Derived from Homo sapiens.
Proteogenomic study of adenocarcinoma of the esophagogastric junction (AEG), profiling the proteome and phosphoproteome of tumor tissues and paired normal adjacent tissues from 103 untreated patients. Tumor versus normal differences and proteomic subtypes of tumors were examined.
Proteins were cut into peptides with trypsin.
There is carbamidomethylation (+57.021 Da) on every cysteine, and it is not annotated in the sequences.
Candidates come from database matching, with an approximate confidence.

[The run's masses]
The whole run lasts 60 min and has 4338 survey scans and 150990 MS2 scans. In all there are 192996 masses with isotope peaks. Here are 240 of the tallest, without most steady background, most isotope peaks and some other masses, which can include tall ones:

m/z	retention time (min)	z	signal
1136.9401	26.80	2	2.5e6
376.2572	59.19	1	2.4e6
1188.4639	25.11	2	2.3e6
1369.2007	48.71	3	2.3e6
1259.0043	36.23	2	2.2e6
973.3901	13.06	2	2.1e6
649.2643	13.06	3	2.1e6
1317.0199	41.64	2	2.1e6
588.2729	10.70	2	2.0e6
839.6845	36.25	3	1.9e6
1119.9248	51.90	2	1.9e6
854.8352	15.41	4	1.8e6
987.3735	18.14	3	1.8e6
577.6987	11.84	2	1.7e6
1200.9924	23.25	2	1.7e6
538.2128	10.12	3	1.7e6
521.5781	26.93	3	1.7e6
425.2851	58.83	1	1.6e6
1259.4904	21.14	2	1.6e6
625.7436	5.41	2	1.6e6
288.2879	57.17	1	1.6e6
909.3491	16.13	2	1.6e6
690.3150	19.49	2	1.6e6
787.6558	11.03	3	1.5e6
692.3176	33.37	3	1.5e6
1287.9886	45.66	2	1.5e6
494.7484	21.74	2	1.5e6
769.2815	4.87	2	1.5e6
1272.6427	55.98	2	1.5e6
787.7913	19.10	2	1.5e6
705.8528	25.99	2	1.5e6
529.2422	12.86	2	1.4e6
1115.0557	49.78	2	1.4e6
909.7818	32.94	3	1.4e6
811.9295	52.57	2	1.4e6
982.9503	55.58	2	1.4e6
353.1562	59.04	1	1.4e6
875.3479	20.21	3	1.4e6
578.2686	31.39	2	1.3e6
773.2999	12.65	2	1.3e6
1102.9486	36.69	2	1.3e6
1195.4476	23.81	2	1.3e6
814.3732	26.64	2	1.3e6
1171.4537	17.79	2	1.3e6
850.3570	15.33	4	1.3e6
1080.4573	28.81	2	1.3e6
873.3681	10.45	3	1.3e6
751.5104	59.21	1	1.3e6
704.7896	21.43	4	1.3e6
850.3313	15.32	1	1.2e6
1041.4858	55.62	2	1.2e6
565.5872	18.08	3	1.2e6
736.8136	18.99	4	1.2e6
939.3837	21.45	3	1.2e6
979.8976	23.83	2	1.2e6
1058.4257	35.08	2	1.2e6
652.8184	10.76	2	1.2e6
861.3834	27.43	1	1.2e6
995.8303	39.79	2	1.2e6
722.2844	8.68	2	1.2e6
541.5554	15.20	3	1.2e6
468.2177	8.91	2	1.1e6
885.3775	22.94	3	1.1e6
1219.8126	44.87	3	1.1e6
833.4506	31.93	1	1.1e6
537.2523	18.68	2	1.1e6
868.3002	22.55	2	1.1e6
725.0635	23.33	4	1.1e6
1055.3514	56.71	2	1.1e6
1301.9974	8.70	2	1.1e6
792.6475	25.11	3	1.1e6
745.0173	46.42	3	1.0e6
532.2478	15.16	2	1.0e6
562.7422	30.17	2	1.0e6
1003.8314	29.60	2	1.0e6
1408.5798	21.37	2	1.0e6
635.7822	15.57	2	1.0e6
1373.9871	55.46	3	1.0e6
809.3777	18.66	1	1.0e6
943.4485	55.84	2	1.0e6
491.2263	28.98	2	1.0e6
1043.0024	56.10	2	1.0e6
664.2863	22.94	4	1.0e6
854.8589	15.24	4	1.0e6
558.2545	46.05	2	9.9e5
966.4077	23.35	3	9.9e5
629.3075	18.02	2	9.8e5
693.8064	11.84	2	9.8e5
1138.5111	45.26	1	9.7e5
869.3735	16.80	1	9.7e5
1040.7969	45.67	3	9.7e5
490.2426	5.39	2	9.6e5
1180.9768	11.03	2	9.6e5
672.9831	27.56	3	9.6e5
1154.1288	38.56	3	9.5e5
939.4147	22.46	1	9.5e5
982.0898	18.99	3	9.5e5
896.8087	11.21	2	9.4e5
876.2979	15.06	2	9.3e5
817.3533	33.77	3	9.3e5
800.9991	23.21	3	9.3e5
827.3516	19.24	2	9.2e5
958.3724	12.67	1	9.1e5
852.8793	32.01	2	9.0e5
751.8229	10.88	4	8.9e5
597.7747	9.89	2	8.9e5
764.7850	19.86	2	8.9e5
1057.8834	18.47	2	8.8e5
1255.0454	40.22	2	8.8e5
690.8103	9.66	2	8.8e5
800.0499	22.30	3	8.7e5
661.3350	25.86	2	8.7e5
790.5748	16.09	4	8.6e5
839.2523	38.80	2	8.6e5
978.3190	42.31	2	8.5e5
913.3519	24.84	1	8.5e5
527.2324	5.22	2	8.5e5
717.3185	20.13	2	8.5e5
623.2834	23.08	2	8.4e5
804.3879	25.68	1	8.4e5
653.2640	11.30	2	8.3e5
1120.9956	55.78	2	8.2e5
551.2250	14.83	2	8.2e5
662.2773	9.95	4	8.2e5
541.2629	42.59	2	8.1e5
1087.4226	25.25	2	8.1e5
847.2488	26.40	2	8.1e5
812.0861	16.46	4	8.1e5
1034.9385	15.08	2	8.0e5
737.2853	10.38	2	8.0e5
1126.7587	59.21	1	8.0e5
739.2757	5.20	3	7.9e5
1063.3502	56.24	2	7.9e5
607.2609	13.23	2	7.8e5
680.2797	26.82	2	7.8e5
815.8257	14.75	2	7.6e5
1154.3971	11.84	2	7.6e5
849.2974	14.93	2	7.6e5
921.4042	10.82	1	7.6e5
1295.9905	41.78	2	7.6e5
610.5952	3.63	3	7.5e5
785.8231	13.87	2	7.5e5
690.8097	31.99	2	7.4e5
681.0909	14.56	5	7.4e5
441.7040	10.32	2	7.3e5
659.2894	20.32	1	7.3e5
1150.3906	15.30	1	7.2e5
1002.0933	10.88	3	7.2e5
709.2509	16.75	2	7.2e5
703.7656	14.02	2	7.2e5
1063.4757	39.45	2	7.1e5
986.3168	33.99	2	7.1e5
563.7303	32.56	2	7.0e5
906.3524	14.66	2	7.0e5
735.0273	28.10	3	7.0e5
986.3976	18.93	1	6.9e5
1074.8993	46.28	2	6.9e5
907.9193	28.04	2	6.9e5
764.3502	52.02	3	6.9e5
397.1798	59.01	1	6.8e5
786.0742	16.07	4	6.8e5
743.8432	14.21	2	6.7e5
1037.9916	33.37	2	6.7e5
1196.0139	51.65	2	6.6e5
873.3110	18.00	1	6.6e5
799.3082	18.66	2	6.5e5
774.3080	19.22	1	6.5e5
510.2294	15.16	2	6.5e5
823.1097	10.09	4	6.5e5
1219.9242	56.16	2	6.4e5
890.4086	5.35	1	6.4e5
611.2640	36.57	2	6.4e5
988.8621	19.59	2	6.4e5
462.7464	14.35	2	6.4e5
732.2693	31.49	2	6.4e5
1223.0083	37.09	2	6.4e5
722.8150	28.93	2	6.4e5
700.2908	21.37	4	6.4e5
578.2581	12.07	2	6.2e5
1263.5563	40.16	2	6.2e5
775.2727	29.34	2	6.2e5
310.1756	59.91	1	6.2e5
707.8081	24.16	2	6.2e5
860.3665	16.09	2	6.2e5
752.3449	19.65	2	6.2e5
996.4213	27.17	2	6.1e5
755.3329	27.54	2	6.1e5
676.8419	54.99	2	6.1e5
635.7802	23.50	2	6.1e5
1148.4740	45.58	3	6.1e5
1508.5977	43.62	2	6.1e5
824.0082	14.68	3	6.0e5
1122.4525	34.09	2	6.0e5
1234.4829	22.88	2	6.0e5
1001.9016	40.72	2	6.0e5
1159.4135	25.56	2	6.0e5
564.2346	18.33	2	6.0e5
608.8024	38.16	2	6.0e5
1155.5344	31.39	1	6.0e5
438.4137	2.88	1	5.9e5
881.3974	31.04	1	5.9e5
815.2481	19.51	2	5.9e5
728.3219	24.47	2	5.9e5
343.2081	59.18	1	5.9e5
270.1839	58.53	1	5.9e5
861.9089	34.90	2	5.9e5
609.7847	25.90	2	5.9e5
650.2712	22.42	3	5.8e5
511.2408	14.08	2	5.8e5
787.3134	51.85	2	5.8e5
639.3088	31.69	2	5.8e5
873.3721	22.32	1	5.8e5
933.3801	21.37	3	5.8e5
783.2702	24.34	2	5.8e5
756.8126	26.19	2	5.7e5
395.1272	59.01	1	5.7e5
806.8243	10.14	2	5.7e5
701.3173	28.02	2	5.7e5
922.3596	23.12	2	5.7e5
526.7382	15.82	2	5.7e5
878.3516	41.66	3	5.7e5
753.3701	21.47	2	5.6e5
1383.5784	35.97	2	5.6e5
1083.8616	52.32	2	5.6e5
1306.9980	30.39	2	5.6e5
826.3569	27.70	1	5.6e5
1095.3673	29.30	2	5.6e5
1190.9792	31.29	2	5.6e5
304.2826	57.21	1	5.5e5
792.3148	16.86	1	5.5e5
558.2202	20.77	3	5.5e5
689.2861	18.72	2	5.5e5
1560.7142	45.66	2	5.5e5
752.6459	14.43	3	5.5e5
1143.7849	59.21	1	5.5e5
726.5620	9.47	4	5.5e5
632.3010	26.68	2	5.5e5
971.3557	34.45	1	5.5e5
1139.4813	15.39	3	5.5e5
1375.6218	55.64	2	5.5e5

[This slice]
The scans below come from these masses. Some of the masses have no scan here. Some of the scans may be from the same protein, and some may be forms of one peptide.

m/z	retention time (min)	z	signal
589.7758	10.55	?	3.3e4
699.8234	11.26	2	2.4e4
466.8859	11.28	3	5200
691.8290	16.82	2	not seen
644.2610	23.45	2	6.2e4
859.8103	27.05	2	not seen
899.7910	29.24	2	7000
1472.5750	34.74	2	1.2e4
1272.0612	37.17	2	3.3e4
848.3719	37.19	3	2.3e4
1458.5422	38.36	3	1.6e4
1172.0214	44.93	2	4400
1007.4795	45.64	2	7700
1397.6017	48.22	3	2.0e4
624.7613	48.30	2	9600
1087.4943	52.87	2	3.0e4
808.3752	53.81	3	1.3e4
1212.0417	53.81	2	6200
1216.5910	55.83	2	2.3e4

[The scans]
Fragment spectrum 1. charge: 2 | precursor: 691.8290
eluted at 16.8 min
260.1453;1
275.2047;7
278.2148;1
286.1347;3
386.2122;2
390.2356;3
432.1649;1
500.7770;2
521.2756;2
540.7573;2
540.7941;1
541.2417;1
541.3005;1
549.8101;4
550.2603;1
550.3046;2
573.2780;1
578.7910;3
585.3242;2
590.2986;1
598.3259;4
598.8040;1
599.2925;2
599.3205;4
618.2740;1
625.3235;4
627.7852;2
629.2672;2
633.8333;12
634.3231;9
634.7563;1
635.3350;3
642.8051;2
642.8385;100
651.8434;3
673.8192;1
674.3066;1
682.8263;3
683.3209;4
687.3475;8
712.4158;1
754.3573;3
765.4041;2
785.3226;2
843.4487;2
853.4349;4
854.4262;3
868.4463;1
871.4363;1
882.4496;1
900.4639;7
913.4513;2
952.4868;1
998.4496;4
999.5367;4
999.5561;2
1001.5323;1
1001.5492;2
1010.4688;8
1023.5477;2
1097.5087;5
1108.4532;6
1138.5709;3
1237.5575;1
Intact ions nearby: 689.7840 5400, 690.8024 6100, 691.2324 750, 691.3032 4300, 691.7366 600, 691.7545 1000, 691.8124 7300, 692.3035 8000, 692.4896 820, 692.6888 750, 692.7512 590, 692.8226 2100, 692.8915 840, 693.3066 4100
Sequence: DAVVGRPS[Phospho]MDKK, high
Source protein: Atlastin-3 (ATL3, Q6DD88)
Peak identities:
275.2047  y(2)
286.1347  b(3)
390.2356  y(3)
521.2756  y(4)
540.7573  y(9)-NH3++
549.8101  y(10)-H3PO4++
585.3242  y(11)-H3PO4++
590.2986  y(5)-H3PO4
598.3259  b(6)
598.8040  y(10)++
634.3231  y(11)++
642.8385  precursor-H3PO4++
682.8263  precursor-H2O++
683.3209  precursor-NH3++
687.3475  y(6)-H3PO4
785.3226  y(6)
843.4487  y(7)-H3PO4
900.4639  y(8)-H3PO4
998.4496  y(8)
999.5367  y(9)-H3PO4
1010.4688  b(10)-H3PO4
1097.5087  y(9)
1108.4532  b(10)
1138.5709  b(11)-H3PO4

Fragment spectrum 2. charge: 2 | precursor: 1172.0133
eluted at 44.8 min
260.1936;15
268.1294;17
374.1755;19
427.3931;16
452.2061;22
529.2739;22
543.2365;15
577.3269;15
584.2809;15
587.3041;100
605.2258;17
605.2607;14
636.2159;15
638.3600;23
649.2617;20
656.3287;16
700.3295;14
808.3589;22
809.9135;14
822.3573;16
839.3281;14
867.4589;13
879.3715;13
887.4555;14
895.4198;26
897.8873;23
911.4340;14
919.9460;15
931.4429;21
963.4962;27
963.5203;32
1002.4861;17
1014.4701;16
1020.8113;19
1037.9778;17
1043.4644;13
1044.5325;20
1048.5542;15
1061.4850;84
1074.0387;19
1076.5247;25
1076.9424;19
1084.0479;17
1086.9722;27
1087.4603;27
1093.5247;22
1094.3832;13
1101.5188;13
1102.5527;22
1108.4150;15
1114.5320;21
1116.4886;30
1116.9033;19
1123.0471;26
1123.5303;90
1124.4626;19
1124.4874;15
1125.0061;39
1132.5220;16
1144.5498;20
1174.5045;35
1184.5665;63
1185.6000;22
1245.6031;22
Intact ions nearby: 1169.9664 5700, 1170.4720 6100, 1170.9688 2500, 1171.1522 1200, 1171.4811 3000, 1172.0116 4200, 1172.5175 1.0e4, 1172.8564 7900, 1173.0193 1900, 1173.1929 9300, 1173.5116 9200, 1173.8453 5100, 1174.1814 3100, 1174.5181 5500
Sequence: GLPSTSSKEDVT[Phospho]PPLS[Phospho]PDDLK, fairly high
Source protein: Microtubule cross-linking factor 1 (MTCL1, Q9Y4B5)
Peak identities:
260.1936  y(2)
587.3041  y(5)
656.3287  y(6)-H3PO4
887.4555  b(9)
895.4198  y(16)-H3PO4++
963.5203  y(9)-H3PO4
1002.4861  b(10)
1037.9778  y(19)-H3PO4++
1043.4644  y(9)-H2O
1061.4850  y(9)
1086.9722  y(19)++
1123.0471  precursor-H3PO4++
1144.5498  y(10)-H3PO4
1184.5665  b(12)-H3PO4

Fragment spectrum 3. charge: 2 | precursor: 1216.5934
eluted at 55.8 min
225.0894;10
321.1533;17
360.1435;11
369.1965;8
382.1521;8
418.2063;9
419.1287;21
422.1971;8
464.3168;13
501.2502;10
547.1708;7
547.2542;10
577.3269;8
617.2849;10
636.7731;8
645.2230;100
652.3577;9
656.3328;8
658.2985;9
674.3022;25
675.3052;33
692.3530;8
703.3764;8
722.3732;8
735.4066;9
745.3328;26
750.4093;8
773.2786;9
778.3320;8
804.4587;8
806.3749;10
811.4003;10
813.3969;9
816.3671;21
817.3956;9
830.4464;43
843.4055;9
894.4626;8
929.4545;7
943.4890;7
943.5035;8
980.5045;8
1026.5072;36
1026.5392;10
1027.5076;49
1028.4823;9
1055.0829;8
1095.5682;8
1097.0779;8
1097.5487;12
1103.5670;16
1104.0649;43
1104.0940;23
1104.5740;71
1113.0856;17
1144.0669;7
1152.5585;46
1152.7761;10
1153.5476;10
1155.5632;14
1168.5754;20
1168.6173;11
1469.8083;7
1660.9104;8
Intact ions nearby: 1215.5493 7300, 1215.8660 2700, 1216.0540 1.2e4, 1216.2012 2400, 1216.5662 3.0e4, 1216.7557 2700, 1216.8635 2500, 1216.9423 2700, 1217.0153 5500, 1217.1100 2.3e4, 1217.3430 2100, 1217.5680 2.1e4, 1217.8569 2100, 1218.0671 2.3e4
Sequence: GAPPGS[Phospho]PEPPALLAAPLAAGACPGGR, fairly high
Source protein: Microtubule cross-linking factor 1 (MTCL1, Q9Y4B5)
Peak identities:
419.1287  int. PPGS[Phospho]
617.2849  y(6)
645.2230  int. PPGS[Phospho]PE
674.3022  y(7)
675.3052  b(8)-H3PO4
745.3328  y(8)
773.2786  b(8)
816.3671  y(9)
830.4464  y(18)++
929.4545  y(10)
943.5035  y(20)++
1026.5072  y(11)
1097.5487  y(12)
1103.5670  y(24)-H3PO4++
1144.0669  y(24)-NH3++
1152.5585  y(24)++
1168.5754  y(13)
1660.9104  b(19)-H3PO4

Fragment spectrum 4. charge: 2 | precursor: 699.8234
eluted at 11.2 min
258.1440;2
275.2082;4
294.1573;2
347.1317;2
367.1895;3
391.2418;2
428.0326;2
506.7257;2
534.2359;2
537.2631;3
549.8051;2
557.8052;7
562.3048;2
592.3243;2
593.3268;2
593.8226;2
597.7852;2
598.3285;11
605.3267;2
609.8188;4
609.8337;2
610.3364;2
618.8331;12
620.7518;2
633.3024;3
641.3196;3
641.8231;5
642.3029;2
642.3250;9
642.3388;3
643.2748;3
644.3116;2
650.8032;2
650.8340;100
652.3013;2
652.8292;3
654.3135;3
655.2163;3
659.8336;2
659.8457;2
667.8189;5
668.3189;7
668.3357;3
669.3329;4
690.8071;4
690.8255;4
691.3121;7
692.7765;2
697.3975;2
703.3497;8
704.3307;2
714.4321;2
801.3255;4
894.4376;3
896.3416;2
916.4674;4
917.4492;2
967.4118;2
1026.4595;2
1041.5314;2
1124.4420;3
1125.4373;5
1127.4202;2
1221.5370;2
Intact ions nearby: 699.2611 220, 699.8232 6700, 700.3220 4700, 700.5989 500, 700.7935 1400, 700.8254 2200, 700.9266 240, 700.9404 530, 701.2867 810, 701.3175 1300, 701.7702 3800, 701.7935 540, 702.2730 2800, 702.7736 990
Relative to scan 1, this peptide measures about 15.99 Da heavier. Recurring here: scan 1's b(6) and y(2). Shifted by that mass, divided by the ion's charge: that scan's b(10) to 1124.4420, y(4) to 537.2631, y(6) to 801.3255, y(11)++ to 642.3029.
Sequence: DAVVGRPS[Phospho]M[Oxidation]DKK, high
Source protein: Atlastin-3 (ATL3, Q6DD88)
Peak identities:
258.1440  a(3)
275.2082  y(2)
537.2631  y(4)
557.8052  y(10)-H3PO4++
593.3268  y(11)-H3PO4++
597.7852  y(10)-H2O++
598.3285  b(6)
633.3024  y(11)-H2O++
642.3029  y(11)++
650.8340  precursor-H3PO4++
655.2163  int. PS[Phospho]M[Oxidation]DK
690.8255  precursor-H2O++
691.3121  precursor-NH3++
703.3497  y(6)-H3PO4
801.3255  y(6)
916.4674  y(8)-H3PO4
1026.4595  b(10)-H3PO4
1124.4420  b(10)

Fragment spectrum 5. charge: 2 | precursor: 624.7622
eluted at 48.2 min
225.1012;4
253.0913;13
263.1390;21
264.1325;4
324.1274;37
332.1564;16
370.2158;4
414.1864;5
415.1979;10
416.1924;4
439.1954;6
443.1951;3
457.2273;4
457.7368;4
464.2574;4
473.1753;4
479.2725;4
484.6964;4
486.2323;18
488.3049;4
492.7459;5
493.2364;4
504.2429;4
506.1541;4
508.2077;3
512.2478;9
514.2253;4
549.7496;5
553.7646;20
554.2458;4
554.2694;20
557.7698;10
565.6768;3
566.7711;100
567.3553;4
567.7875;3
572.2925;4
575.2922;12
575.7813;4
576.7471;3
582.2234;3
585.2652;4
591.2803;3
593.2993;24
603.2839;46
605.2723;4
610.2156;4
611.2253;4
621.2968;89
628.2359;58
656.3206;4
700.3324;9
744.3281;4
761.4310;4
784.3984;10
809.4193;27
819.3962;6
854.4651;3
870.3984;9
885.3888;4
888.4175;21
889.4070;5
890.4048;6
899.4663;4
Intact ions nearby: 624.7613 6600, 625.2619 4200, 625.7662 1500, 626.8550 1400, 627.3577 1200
Sequence: DHAPSIPTS[Phospho]PF, high
Source protein: Microtubule cross-linking factor 1 (MTCL1, Q9Y4B5)
Peak identities:
225.1012  a(2)
253.0913  b(2)
263.1390  y(2)
324.1274  b(3)
332.1564  y(3)-H3PO4
484.6964  b(9)-H2O++
493.2364  b(10)-H3PO4++
508.2077  b(5)
575.7813  precursor-H3PO4++
593.2993  a(6)
603.2839  b(6)-H2O
610.2156  y(5)-H2O
621.2968  b(6)
628.2359  y(5)
700.3324  b(7)-H2O
819.3962  b(8)
888.4175  b(9)-H3PO4

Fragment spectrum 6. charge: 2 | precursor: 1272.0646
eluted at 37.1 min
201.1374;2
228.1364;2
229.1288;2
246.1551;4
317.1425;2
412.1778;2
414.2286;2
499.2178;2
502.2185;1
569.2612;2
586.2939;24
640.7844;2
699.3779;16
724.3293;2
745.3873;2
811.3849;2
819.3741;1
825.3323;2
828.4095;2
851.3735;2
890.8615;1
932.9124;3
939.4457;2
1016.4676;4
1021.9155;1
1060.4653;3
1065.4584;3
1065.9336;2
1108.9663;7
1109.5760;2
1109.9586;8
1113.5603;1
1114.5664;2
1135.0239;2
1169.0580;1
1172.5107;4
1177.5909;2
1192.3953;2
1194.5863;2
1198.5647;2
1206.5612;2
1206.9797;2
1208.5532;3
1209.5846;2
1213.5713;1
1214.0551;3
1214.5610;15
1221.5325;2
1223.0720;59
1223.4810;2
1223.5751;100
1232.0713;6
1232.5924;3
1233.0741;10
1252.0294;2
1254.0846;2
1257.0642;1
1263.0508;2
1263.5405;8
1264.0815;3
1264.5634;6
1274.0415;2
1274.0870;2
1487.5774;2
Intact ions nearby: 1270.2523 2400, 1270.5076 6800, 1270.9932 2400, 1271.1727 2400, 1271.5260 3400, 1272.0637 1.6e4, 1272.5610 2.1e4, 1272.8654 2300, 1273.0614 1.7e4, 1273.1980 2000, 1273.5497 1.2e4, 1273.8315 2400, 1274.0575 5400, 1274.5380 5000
Sequence: NLVSPAYCTQES[Phospho]REEIPGGEAR, fairly high
Source protein: Gamma-taxilin (TXLNG, Q9NUQ3)
Peak identities:
228.1364  b(2)
229.1288  y(2)-NH3
246.1551  y(2)
414.2286  b(4)
569.2612  y(6)-NH3
586.2939  y(6)
640.7844  y(11)++
699.3779  y(7)
745.3873  b(7)
811.3849  y(8)-NH3
828.4095  y(8)
890.8615  y(15)-H2O++
939.4457  y(9)-H2O
1016.4676  y(18)-H3PO4++
1065.4584  y(18)++
1108.9663  y(19)++
1113.5603  y(10)
1114.5664  y(10) isotope
1223.0720  precursor-H3PO4++
1223.5751  precursor-H3PO4++ isotope
1263.0508  precursor-H2O++
1263.5405  precursor-NH3++

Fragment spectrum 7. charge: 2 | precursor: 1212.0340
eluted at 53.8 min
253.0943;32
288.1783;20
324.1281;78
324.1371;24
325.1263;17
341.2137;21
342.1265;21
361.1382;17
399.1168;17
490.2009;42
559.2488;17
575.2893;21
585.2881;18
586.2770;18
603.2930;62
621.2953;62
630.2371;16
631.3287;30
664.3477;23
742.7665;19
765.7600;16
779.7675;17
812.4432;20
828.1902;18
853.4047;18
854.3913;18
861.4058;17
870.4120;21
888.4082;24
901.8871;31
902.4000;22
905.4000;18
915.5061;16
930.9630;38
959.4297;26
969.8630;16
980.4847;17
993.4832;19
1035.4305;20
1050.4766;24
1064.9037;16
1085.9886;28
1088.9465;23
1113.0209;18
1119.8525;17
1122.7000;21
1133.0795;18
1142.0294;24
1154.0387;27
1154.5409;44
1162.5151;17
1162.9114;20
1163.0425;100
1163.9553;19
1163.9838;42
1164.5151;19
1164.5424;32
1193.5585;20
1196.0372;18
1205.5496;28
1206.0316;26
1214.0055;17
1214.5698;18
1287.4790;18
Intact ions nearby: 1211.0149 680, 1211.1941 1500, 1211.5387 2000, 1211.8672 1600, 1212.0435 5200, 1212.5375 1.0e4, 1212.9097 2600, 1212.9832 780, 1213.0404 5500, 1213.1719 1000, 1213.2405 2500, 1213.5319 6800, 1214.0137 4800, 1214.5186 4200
Compared with scan 5, the neutral mass is about 1174.54 Da heavier. Recurring here: scan 5's b(2), b(3) and b(6).
Sequence: DHAPSIPTS[Phospho]PFGDSLESSTELR, medium or DHAPSIPT[Phospho]SPFGDSLESSTELR, very low
Localization is not certain.
Source protein: Microtubule cross-linking factor 1 (MTCL1, Q9Y4B5)
Peak identities under the best match:
253.0943  b(2)
324.1281  b(3)
490.2009  b(5)-H2O
603.2930  b(6)-H2O
621.2953  b(6)
888.4082  b(9)-H3PO4
901.8871  y(16)++
1050.4766  y(19)++
1085.9886  y(20)++
1154.5409  y(21)++
1163.0425  precursor-H3PO4++
1193.5585  y(11)

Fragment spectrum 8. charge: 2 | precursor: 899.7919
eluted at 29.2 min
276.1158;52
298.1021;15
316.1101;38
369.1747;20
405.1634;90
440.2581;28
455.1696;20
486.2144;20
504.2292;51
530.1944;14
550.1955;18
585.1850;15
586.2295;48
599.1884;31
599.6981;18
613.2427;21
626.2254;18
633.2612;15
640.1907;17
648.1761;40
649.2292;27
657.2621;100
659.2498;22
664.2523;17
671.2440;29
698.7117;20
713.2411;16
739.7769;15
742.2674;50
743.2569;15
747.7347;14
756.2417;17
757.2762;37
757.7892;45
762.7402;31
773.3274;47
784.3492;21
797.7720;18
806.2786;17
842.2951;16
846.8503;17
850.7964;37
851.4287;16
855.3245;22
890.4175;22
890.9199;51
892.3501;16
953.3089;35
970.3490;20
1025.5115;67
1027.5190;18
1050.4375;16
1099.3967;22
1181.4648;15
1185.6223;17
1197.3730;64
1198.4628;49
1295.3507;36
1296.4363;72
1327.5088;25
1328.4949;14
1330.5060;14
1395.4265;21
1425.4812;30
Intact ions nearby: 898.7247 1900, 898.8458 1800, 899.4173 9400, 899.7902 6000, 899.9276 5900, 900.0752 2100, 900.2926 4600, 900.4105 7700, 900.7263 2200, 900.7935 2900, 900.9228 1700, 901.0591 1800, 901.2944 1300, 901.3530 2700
Sequence: AVS[Phospho]EGCAS[Phospho]EDEVEGEA, high
Source protein: TBC1 domain family member 2A (TBC1D2, Q9BYX2)
Peak identities:
276.1158  y(3)
369.1747  b(4)-H3PO4
405.1634  y(4)
486.2144  y(5)-H2O
504.2292  y(5)
586.2295  b(6)-H3PO4
633.2612  y(6)
657.2621  b(7)-H3PO4
850.7964  precursor-H3PO4++
953.3089  b(9)-H3PO4
1197.3730  b(11)-H3PO4
1295.3507  b(11)
1296.4363  b(12)-H3PO4
1425.4812  b(13)-H3PO4

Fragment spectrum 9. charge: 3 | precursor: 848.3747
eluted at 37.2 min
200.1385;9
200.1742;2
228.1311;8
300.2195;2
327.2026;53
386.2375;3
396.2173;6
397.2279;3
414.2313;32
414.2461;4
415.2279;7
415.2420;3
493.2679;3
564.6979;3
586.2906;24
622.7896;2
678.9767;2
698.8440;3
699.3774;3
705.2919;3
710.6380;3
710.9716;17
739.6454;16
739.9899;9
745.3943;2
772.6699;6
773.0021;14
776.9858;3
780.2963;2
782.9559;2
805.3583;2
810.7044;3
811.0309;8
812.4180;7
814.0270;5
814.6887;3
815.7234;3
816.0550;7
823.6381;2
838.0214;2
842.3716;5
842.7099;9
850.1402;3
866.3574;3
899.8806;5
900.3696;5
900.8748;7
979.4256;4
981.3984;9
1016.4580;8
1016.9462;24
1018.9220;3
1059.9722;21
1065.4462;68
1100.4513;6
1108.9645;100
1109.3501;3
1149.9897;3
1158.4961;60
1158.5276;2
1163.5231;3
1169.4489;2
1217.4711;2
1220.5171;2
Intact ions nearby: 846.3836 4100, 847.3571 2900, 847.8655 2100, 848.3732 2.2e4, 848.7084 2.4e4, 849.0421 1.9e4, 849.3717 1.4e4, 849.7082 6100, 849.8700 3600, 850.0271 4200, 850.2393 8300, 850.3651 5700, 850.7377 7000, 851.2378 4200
Same neutral mass as scan 6, in a different charge state and at about the same time. Recurring here: that scan's b(2), b(4), b(7), y(6), y(7), y(18)++ and y(19)++.
Sequence: NLVSPAYCTQES[Phospho]REEIPGGEAR, medium or NLVSPAYCT[Phospho]QESREEIPGGEAR, very low
Localization is not certain.
Source protein: Gamma-taxilin (TXLNG, Q9NUQ3)
Peak identities under the best match:
200.1385  a(2)
228.1311  b(2)
327.2026  b(3)
386.2375  a(4)
396.2173  b(4)-H2O
414.2313  b(4)
493.2679  b(5)-H2O
586.2906  y(6)
699.3774  y(7)
739.6454  y(19)+++
745.3943  b(7)
772.6699  y(20)+++
773.0021  y(20)+++ isotope
815.7234  precursor-H3PO4+++
816.0550  precursor-H3PO4+++ isotope
842.3716  precursor-H2O+++
842.7099  precursor-NH3+++
899.8806  y(15)++
979.4256  b(16)++
981.3984  y(16)++
1016.4580  y(18)-H3PO4++
1059.9722  y(19)-H3PO4++
1065.4462  y(18)++
1100.4513  y(19)-NH3++
1108.9645  y(19)++
1149.9897  y(20)-NH3++
1158.4961  y(20)++

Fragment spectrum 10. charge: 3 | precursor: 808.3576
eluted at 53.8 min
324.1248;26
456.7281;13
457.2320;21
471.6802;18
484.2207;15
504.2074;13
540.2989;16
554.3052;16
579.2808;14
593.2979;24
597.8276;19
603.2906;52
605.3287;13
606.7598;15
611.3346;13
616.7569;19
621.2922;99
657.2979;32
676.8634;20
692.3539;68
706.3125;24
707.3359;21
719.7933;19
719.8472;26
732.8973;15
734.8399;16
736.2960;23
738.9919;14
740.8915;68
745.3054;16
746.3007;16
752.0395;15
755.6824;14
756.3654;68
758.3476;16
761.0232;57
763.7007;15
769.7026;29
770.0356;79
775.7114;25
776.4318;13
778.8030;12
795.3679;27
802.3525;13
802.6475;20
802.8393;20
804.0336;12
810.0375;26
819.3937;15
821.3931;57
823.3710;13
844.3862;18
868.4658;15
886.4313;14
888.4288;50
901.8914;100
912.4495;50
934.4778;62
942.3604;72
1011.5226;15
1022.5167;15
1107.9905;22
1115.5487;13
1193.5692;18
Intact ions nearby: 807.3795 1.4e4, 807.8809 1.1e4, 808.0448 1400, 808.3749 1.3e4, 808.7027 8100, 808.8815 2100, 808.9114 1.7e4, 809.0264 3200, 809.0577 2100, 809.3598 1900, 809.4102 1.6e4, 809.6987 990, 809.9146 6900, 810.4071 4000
Against scan 5, the neutral mass is about 1174.54 Da heavier. The peaks in common include that scan's b(3), b(6) and b(8).
Sequence: DHAPSIPTS[Phospho]PFGDSLESSTELR, fairly high
Source protein: Microtubule cross-linking factor 1 (MTCL1, Q9Y4B5)
Peak identities:
324.1248  b(3)
504.2074  int. PFGDS
593.2979  a(6)
603.2906  b(6)-H2O
605.3287  y(5)
606.7598  b(11)-H2O++
621.2922  b(6)
692.3539  y(6)
736.2960  b(14)-H2O++
745.3054  b(14)++
802.3525  precursor-H2O+++
802.8393  y(14)++
819.3937  b(8)
821.3931  y(7)
901.8914  y(16)++
934.4778  y(8)
1193.5692  y(11)

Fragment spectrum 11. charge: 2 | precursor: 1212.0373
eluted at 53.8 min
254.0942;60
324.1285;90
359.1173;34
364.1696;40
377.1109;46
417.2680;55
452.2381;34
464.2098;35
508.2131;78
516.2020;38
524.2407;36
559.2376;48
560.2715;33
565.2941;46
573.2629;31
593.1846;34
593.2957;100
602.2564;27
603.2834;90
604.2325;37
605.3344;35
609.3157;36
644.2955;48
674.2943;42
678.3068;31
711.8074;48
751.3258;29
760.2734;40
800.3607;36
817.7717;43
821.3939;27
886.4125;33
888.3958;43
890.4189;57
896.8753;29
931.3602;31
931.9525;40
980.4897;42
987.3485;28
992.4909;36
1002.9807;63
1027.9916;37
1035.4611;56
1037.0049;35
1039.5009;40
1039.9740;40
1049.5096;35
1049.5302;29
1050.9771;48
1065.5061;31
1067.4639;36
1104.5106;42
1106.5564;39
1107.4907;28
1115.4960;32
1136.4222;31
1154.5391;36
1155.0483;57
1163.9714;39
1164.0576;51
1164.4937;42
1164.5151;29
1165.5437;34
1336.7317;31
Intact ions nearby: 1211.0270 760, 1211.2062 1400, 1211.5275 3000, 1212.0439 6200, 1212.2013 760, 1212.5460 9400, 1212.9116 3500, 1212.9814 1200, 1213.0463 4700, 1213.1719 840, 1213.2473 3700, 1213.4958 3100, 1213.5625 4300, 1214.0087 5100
Sequence: DHAPSIPTSPFGDS[Phospho]LESSTELR, very low or DHAPSIPTS[Phospho]PFGDSLESSTELR, very low or DHAPS[Phospho]IPTSPFGDSLESSTELR, very low or DHAPSIPT[Phospho]SPFGDSLESSTELR, very low
Localization is not certain.
Source protein: Microtubule cross-linking factor 1 (MTCL1, Q9Y4B5)
Peak identities under the best match:
324.1285  b(3)
508.2131  b(5)
603.2834  b(6)-H2O
605.3344  y(5)
821.3939  y(7)
1037.0049  y(20)-H3PO4++
1154.5391  y(21)++
1155.0483  y(21)++ isotope

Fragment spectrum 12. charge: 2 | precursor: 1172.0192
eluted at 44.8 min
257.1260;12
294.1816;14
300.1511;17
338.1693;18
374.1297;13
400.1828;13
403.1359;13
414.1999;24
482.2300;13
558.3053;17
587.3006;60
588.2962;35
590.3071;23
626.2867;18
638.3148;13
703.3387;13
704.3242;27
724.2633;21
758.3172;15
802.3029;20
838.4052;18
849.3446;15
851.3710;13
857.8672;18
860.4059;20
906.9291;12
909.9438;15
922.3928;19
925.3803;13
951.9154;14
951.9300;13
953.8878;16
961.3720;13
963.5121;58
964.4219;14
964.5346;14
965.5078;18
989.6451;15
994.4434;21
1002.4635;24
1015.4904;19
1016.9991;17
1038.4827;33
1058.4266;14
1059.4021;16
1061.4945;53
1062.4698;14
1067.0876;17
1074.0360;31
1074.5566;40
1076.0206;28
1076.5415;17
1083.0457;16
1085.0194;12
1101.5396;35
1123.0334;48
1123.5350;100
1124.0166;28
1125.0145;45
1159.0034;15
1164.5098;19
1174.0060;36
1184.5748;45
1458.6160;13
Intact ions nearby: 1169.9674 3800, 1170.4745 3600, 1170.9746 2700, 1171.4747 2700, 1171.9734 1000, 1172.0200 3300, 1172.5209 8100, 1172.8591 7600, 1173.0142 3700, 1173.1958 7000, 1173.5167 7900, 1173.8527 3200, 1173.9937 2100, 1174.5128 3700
Same precursor as scan 2 and at about the same time. The peaks in common include scan 2's b(10), y(5) and y(9).
Sequence: GLPSTSSKEDVT[Phospho]PPLS[Phospho]PDDLK, fairly high
Source protein: Microtubule cross-linking factor 1 (MTCL1, Q9Y4B5)
Peak identities:
587.3006  y(5)
588.2962  int. PSTSSK
963.5121  y(9)-H3PO4
964.4219  y(8)
1002.4635  b(10)
1061.4945  y(9)
1101.5396  b(11)
1123.0334  precursor-H3PO4++
1123.5350  precursor-H3PO4++ isotope
1184.5748  b(12)-H3PO4

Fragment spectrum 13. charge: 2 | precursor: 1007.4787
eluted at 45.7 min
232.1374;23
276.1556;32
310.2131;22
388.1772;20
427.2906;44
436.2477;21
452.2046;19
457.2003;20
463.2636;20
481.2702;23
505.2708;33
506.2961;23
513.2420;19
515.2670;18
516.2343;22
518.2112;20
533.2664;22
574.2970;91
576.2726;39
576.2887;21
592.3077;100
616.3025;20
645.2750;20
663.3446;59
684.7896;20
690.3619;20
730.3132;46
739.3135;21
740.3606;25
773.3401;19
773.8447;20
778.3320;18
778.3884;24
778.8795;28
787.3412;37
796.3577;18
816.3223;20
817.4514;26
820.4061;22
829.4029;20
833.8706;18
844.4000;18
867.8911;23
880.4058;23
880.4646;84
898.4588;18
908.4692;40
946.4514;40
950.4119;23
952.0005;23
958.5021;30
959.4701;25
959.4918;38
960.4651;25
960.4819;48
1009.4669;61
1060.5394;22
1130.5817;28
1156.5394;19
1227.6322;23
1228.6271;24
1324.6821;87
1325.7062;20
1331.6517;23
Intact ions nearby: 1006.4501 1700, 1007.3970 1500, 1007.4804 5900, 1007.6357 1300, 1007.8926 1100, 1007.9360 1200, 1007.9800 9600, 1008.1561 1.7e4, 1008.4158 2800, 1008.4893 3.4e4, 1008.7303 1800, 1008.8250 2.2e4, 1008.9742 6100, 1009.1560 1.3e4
Sequence: S[Phospho]SPPLQPPPVNSLTTENR, medium or SS[Phospho]PPLQPPPVNSLTTENR, very low
Localization is not certain.
Source protein: Ubiquitin carboxyl-terminal hydrolase CYLD (CYLD, Q9NQC7)
Peak identities under the best match:
592.3077  b(6)-H3PO4
787.3412  b(7)
820.4061  y(7)
880.4646  y(16)++
958.5021  precursor-H3PO4++
1130.5817  y(10)
1227.6322  y(11)
1228.6271  y(11) isotope
1324.6821  y(12)

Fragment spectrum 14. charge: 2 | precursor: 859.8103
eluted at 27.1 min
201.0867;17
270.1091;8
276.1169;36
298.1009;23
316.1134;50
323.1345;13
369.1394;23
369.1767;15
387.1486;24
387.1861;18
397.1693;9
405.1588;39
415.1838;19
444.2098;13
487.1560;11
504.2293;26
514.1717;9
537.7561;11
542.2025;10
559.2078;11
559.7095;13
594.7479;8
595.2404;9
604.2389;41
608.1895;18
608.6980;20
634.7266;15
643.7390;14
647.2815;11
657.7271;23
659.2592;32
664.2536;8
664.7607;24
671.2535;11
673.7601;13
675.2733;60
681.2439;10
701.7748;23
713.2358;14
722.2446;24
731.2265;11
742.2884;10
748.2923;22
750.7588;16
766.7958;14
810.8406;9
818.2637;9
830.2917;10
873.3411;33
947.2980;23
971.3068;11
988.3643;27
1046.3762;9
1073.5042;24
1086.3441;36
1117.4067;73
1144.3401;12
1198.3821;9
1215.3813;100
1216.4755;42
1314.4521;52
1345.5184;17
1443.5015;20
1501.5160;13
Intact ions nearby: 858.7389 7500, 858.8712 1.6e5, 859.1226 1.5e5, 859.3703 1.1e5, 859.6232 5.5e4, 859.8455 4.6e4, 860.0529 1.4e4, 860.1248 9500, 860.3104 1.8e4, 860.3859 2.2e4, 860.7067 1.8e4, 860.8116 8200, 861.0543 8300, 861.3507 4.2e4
Against scan 8, this peptide measures about 79.96 Da lighter. The peaks in common include scan 8's y(3), y(4) and y(5). Moved by the same mass: scan 8's b(11) to 1215.3813.
Sequence: AVSEGCAS[Phospho]EDEVEGEA, high
Source protein: TBC1 domain family member 2A (TBC1D2, Q9BYX2)
Peak identities:
201.0867  y(2)-H2O
276.1169  y(3)
298.1009  int. EGE-H2O
316.1134  int. EGE
369.1767  b(4)-H2O
387.1486  y(4)-H2O
387.1861  b(4)
405.1588  y(4)
415.1838  int. EVEG
444.2098  b(5)
504.2293  y(5)
604.2389  b(6)
647.2815  a(7)
675.2733  b(7)
748.2923  y(7)
873.3411  b(9)-H3PO4
971.3068  b(9)
988.3643  b(10)-H3PO4
1086.3441  b(10)
1117.4067  b(11)-H3PO4
1215.3813  b(11)
1216.4755  b(12)-H3PO4
1314.4521  b(12)
1345.5184  b(13)-H3PO4
1443.5015  b(13)

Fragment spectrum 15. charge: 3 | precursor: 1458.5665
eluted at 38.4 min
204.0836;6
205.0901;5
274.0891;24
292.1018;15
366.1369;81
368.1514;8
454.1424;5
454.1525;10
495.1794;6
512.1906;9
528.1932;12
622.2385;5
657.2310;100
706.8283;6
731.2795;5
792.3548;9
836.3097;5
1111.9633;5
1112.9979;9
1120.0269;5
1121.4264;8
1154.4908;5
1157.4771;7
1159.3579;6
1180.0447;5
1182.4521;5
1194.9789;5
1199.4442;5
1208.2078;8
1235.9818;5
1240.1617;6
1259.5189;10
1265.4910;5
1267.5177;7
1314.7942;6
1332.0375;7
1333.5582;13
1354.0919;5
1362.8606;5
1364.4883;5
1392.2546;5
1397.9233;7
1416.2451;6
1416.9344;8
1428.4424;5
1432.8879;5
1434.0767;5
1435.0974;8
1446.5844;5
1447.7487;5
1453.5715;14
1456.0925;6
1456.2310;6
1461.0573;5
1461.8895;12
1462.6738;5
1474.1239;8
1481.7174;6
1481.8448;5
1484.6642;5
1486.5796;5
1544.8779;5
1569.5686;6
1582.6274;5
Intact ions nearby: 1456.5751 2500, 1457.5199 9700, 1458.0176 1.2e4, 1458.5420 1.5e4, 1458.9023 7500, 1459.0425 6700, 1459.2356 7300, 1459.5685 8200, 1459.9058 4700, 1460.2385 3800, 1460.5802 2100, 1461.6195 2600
Sequence: unassigned

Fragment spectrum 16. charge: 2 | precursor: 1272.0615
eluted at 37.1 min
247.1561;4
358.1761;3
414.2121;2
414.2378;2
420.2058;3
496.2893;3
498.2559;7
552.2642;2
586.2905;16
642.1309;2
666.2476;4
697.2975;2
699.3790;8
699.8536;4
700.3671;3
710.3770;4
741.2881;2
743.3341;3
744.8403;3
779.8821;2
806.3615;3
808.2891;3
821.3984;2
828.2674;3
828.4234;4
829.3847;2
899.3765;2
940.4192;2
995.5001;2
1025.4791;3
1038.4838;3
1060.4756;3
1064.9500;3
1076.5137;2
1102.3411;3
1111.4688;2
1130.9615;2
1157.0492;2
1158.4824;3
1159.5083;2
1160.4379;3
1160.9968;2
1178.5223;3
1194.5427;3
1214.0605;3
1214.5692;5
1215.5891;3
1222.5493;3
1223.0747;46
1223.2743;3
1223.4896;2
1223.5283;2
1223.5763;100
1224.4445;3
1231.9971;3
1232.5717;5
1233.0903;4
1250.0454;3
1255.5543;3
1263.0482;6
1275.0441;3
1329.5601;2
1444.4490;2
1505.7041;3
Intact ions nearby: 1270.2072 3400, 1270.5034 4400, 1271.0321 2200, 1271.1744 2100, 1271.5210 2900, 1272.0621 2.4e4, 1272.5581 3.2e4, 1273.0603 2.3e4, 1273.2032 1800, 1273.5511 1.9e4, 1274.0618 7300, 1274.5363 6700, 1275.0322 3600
Same precursor as scan 6 and at about the same time. A modification may sit on another residue here, which would move the fragments between the two sites. Recurring here: that scan's y(6), y(7) and y(8).
Sequence: NLVS[Phospho]PAYCTQESREEIPGGEAR, low or NLVSPAYCTQES[Phospho]REEIPGGEAR, very low or NLVSPAYCT[Phospho]QESREEIPGGEAR, very low or NLVSPAY[Phospho]CTQESREEIPGGEAR, very low
Localization is not certain.
Source protein: Gamma-taxilin (TXLNG, Q9NUQ3)
Peak identities under the best match:
358.1761  y(3)-NH3
414.2121  y(4)-H2O
586.2905  y(6)
699.3790  y(7)
744.8403  b(13)-H3PO4++
779.8821  y(14)++
828.4234  y(8)
940.4192  y(9)-NH3
1025.4791  y(18)++
1158.4824  y(20)++
1223.0747  precursor-H3PO4++
1263.0482  precursor-H2O++

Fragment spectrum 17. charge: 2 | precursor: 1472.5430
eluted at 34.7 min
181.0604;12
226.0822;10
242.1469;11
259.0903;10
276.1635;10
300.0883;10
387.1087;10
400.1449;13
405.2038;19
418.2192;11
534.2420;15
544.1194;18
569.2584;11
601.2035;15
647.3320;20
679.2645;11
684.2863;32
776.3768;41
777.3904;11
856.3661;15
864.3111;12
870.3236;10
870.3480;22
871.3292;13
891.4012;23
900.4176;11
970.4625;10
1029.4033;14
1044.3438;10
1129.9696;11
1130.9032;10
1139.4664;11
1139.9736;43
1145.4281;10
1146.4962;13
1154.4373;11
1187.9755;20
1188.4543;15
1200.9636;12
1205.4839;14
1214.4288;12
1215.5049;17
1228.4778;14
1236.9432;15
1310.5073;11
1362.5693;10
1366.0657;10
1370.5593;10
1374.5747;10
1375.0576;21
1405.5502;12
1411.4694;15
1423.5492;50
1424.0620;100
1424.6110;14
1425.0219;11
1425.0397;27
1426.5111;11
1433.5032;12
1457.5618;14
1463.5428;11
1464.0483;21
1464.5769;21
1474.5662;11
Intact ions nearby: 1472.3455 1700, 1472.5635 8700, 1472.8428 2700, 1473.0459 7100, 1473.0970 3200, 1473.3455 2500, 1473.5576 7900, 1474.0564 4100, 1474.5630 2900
Sequence: VEENPDADSDFDAKS[Phospho]S[Phospho]ADDEIEETR, fairly high or VEENPDADS[Phospho]DFDAKSS[Phospho]ADDEIEETR, very low
Localization is not certain.
Source protein: Nuclear speckle splicing regulatory protein 1 (NSRP1, Q9H0G5)
Peak identities under the best match:
276.1635  y(2)
405.2038  y(3)
534.2420  y(4)
569.2584  b(5)
601.2035  int. PDADSD
647.3320  y(5)
684.2863  b(6)
776.3768  y(6)
870.3480  b(8)
891.4012  y(7)
1130.9032  y(19)++
1146.4962  y(10)-H3PO4
1187.9755  y(21)-H3PO4++
1236.9432  y(21)++
1405.5502  b(13)
1411.4694  y(11)
1423.5492  precursor-H3PO4++
1424.0620  precursor-H3PO4++ isotope
1463.5428  precursor-H2O++
1464.0483  precursor-NH3++

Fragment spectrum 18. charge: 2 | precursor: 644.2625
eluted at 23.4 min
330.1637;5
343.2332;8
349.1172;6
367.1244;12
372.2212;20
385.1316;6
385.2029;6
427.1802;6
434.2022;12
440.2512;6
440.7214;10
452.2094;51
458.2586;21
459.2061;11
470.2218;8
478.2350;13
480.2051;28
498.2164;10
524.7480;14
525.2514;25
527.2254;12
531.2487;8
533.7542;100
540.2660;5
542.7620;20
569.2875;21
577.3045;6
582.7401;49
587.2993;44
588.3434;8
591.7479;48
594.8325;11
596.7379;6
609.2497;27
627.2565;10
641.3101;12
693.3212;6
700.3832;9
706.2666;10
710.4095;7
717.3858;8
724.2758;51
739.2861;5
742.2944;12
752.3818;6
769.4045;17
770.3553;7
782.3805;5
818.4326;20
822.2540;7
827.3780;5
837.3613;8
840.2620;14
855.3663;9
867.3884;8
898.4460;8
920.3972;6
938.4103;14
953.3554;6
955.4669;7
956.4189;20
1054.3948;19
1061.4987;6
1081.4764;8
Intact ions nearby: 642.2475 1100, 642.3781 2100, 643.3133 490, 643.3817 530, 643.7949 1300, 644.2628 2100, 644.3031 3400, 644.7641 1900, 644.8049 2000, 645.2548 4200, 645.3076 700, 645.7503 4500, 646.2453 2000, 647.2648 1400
Sequence: not identified

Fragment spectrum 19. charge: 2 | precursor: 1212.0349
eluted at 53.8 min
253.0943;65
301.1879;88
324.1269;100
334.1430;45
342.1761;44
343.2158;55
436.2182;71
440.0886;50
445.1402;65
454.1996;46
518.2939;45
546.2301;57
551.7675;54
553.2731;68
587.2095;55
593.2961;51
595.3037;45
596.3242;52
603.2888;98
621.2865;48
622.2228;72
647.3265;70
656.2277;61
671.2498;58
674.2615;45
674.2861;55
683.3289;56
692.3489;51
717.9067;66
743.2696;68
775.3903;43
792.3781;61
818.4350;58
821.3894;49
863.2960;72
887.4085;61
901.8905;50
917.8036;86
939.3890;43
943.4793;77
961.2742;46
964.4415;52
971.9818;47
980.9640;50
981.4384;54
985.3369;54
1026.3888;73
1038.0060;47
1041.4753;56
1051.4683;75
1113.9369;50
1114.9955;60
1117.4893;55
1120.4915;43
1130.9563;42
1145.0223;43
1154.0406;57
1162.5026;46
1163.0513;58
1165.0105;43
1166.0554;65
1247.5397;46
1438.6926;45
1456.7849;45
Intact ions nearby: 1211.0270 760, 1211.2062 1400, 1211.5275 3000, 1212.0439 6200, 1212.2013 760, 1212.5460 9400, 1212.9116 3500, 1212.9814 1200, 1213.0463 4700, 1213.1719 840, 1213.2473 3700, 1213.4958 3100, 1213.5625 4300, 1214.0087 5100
Sequence: DHAPSIPTS[Phospho]PFGDSLESSTELR, low or DHAPSIPTSPFGDS[Phospho]LESSTELR, very low or DHAPSIPT[Phospho]SPFGDSLESSTELR, very low
Localization is not certain.
Source protein: Microtubule cross-linking factor 1 (MTCL1, Q9Y4B5)
Peak identities under the best match:
253.0943  b(2)
324.1269  b(3)
518.2939  y(4)
593.2961  a(6)
603.2888  b(6)-H2O
621.2865  b(6)
692.3489  y(6)
821.3894  y(7)
901.8905  y(16)++
1041.4753  y(19)-H2O++
1163.0513  precursor-H3PO4++

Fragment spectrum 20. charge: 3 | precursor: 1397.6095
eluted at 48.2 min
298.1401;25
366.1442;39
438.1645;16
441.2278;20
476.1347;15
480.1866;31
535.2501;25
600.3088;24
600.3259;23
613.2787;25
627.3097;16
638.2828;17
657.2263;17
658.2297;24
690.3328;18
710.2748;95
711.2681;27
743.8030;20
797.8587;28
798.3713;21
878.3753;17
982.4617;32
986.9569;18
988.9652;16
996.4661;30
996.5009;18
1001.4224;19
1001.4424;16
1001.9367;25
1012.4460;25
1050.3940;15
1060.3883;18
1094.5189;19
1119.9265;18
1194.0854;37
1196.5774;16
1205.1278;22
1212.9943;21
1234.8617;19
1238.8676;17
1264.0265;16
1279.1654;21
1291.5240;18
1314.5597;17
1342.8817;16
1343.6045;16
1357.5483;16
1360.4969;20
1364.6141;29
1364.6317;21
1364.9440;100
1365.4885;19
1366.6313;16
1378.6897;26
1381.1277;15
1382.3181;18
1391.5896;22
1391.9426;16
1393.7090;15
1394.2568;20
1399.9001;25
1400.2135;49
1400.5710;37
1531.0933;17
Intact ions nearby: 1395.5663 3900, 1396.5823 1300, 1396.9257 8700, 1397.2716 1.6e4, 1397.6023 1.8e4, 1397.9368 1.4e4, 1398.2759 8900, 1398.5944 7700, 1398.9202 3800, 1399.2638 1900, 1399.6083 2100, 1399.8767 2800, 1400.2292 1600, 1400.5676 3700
Sequence: unassigned

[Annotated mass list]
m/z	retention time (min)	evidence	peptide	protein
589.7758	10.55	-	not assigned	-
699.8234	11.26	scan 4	DAVVGRPS[Phospho]M[Oxidation]DKK	ATL3
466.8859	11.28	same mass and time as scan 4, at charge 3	DAVVGRPS[Phospho]M[Oxidation]DKK	ATL3
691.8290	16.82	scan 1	DAVVGRPS[Phospho]MDKK	ATL3
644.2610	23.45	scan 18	not assigned	-
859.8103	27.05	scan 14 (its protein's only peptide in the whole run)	AVSEGCAS[Phospho]EDEVEGEA	TBC1D2 (rests on one peptide)
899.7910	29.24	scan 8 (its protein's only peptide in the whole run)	AVS[Phospho]EGCAS[Phospho]EDEVEGEA	TBC1D2 (rests on one peptide)
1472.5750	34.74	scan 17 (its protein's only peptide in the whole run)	VEENPDADSDFDAKS[Phospho]S[Phospho]ADDEIEETR (site uncertain)	NSRP1 (rests on one peptide)
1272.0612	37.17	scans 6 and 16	NLVSPAYCTQES[Phospho]REEIPGGEAR	TXLNG
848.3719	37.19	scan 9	NLVSPAYCTQES[Phospho]REEIPGGEAR (site uncertain)	TXLNG
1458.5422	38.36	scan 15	not assigned	-
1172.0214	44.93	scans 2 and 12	GLPSTSSKEDVT[Phospho]PPLS[Phospho]PDDLK	MTCL1
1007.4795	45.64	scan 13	S[Phospho]SPPLQPPPVNSLTTENR (site uncertain)	CYLD
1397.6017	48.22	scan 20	not assigned	-
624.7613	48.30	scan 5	DHAPSIPTS[Phospho]PF	MTCL1
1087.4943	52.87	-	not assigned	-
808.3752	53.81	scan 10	DHAPSIPTS[Phospho]PFGDSLESSTELR	MTCL1
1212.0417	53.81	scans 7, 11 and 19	DHAPSIPTS[Phospho]PFGDSLESSTELR (site uncertain)	MTCL1
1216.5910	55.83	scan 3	GAPPGS[Phospho]PEPPALLAAPLAAGACPGGR	MTCL1

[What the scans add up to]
- Scans 2, 3, 5, 7, 10, 11, 12 and 19: 4 peptides of Microtubule cross-linking factor 1 (MTCL1, Q9Y4B5). These scans cover residues 258-283, 614-635 and 1406-1426 of its 1905 residues.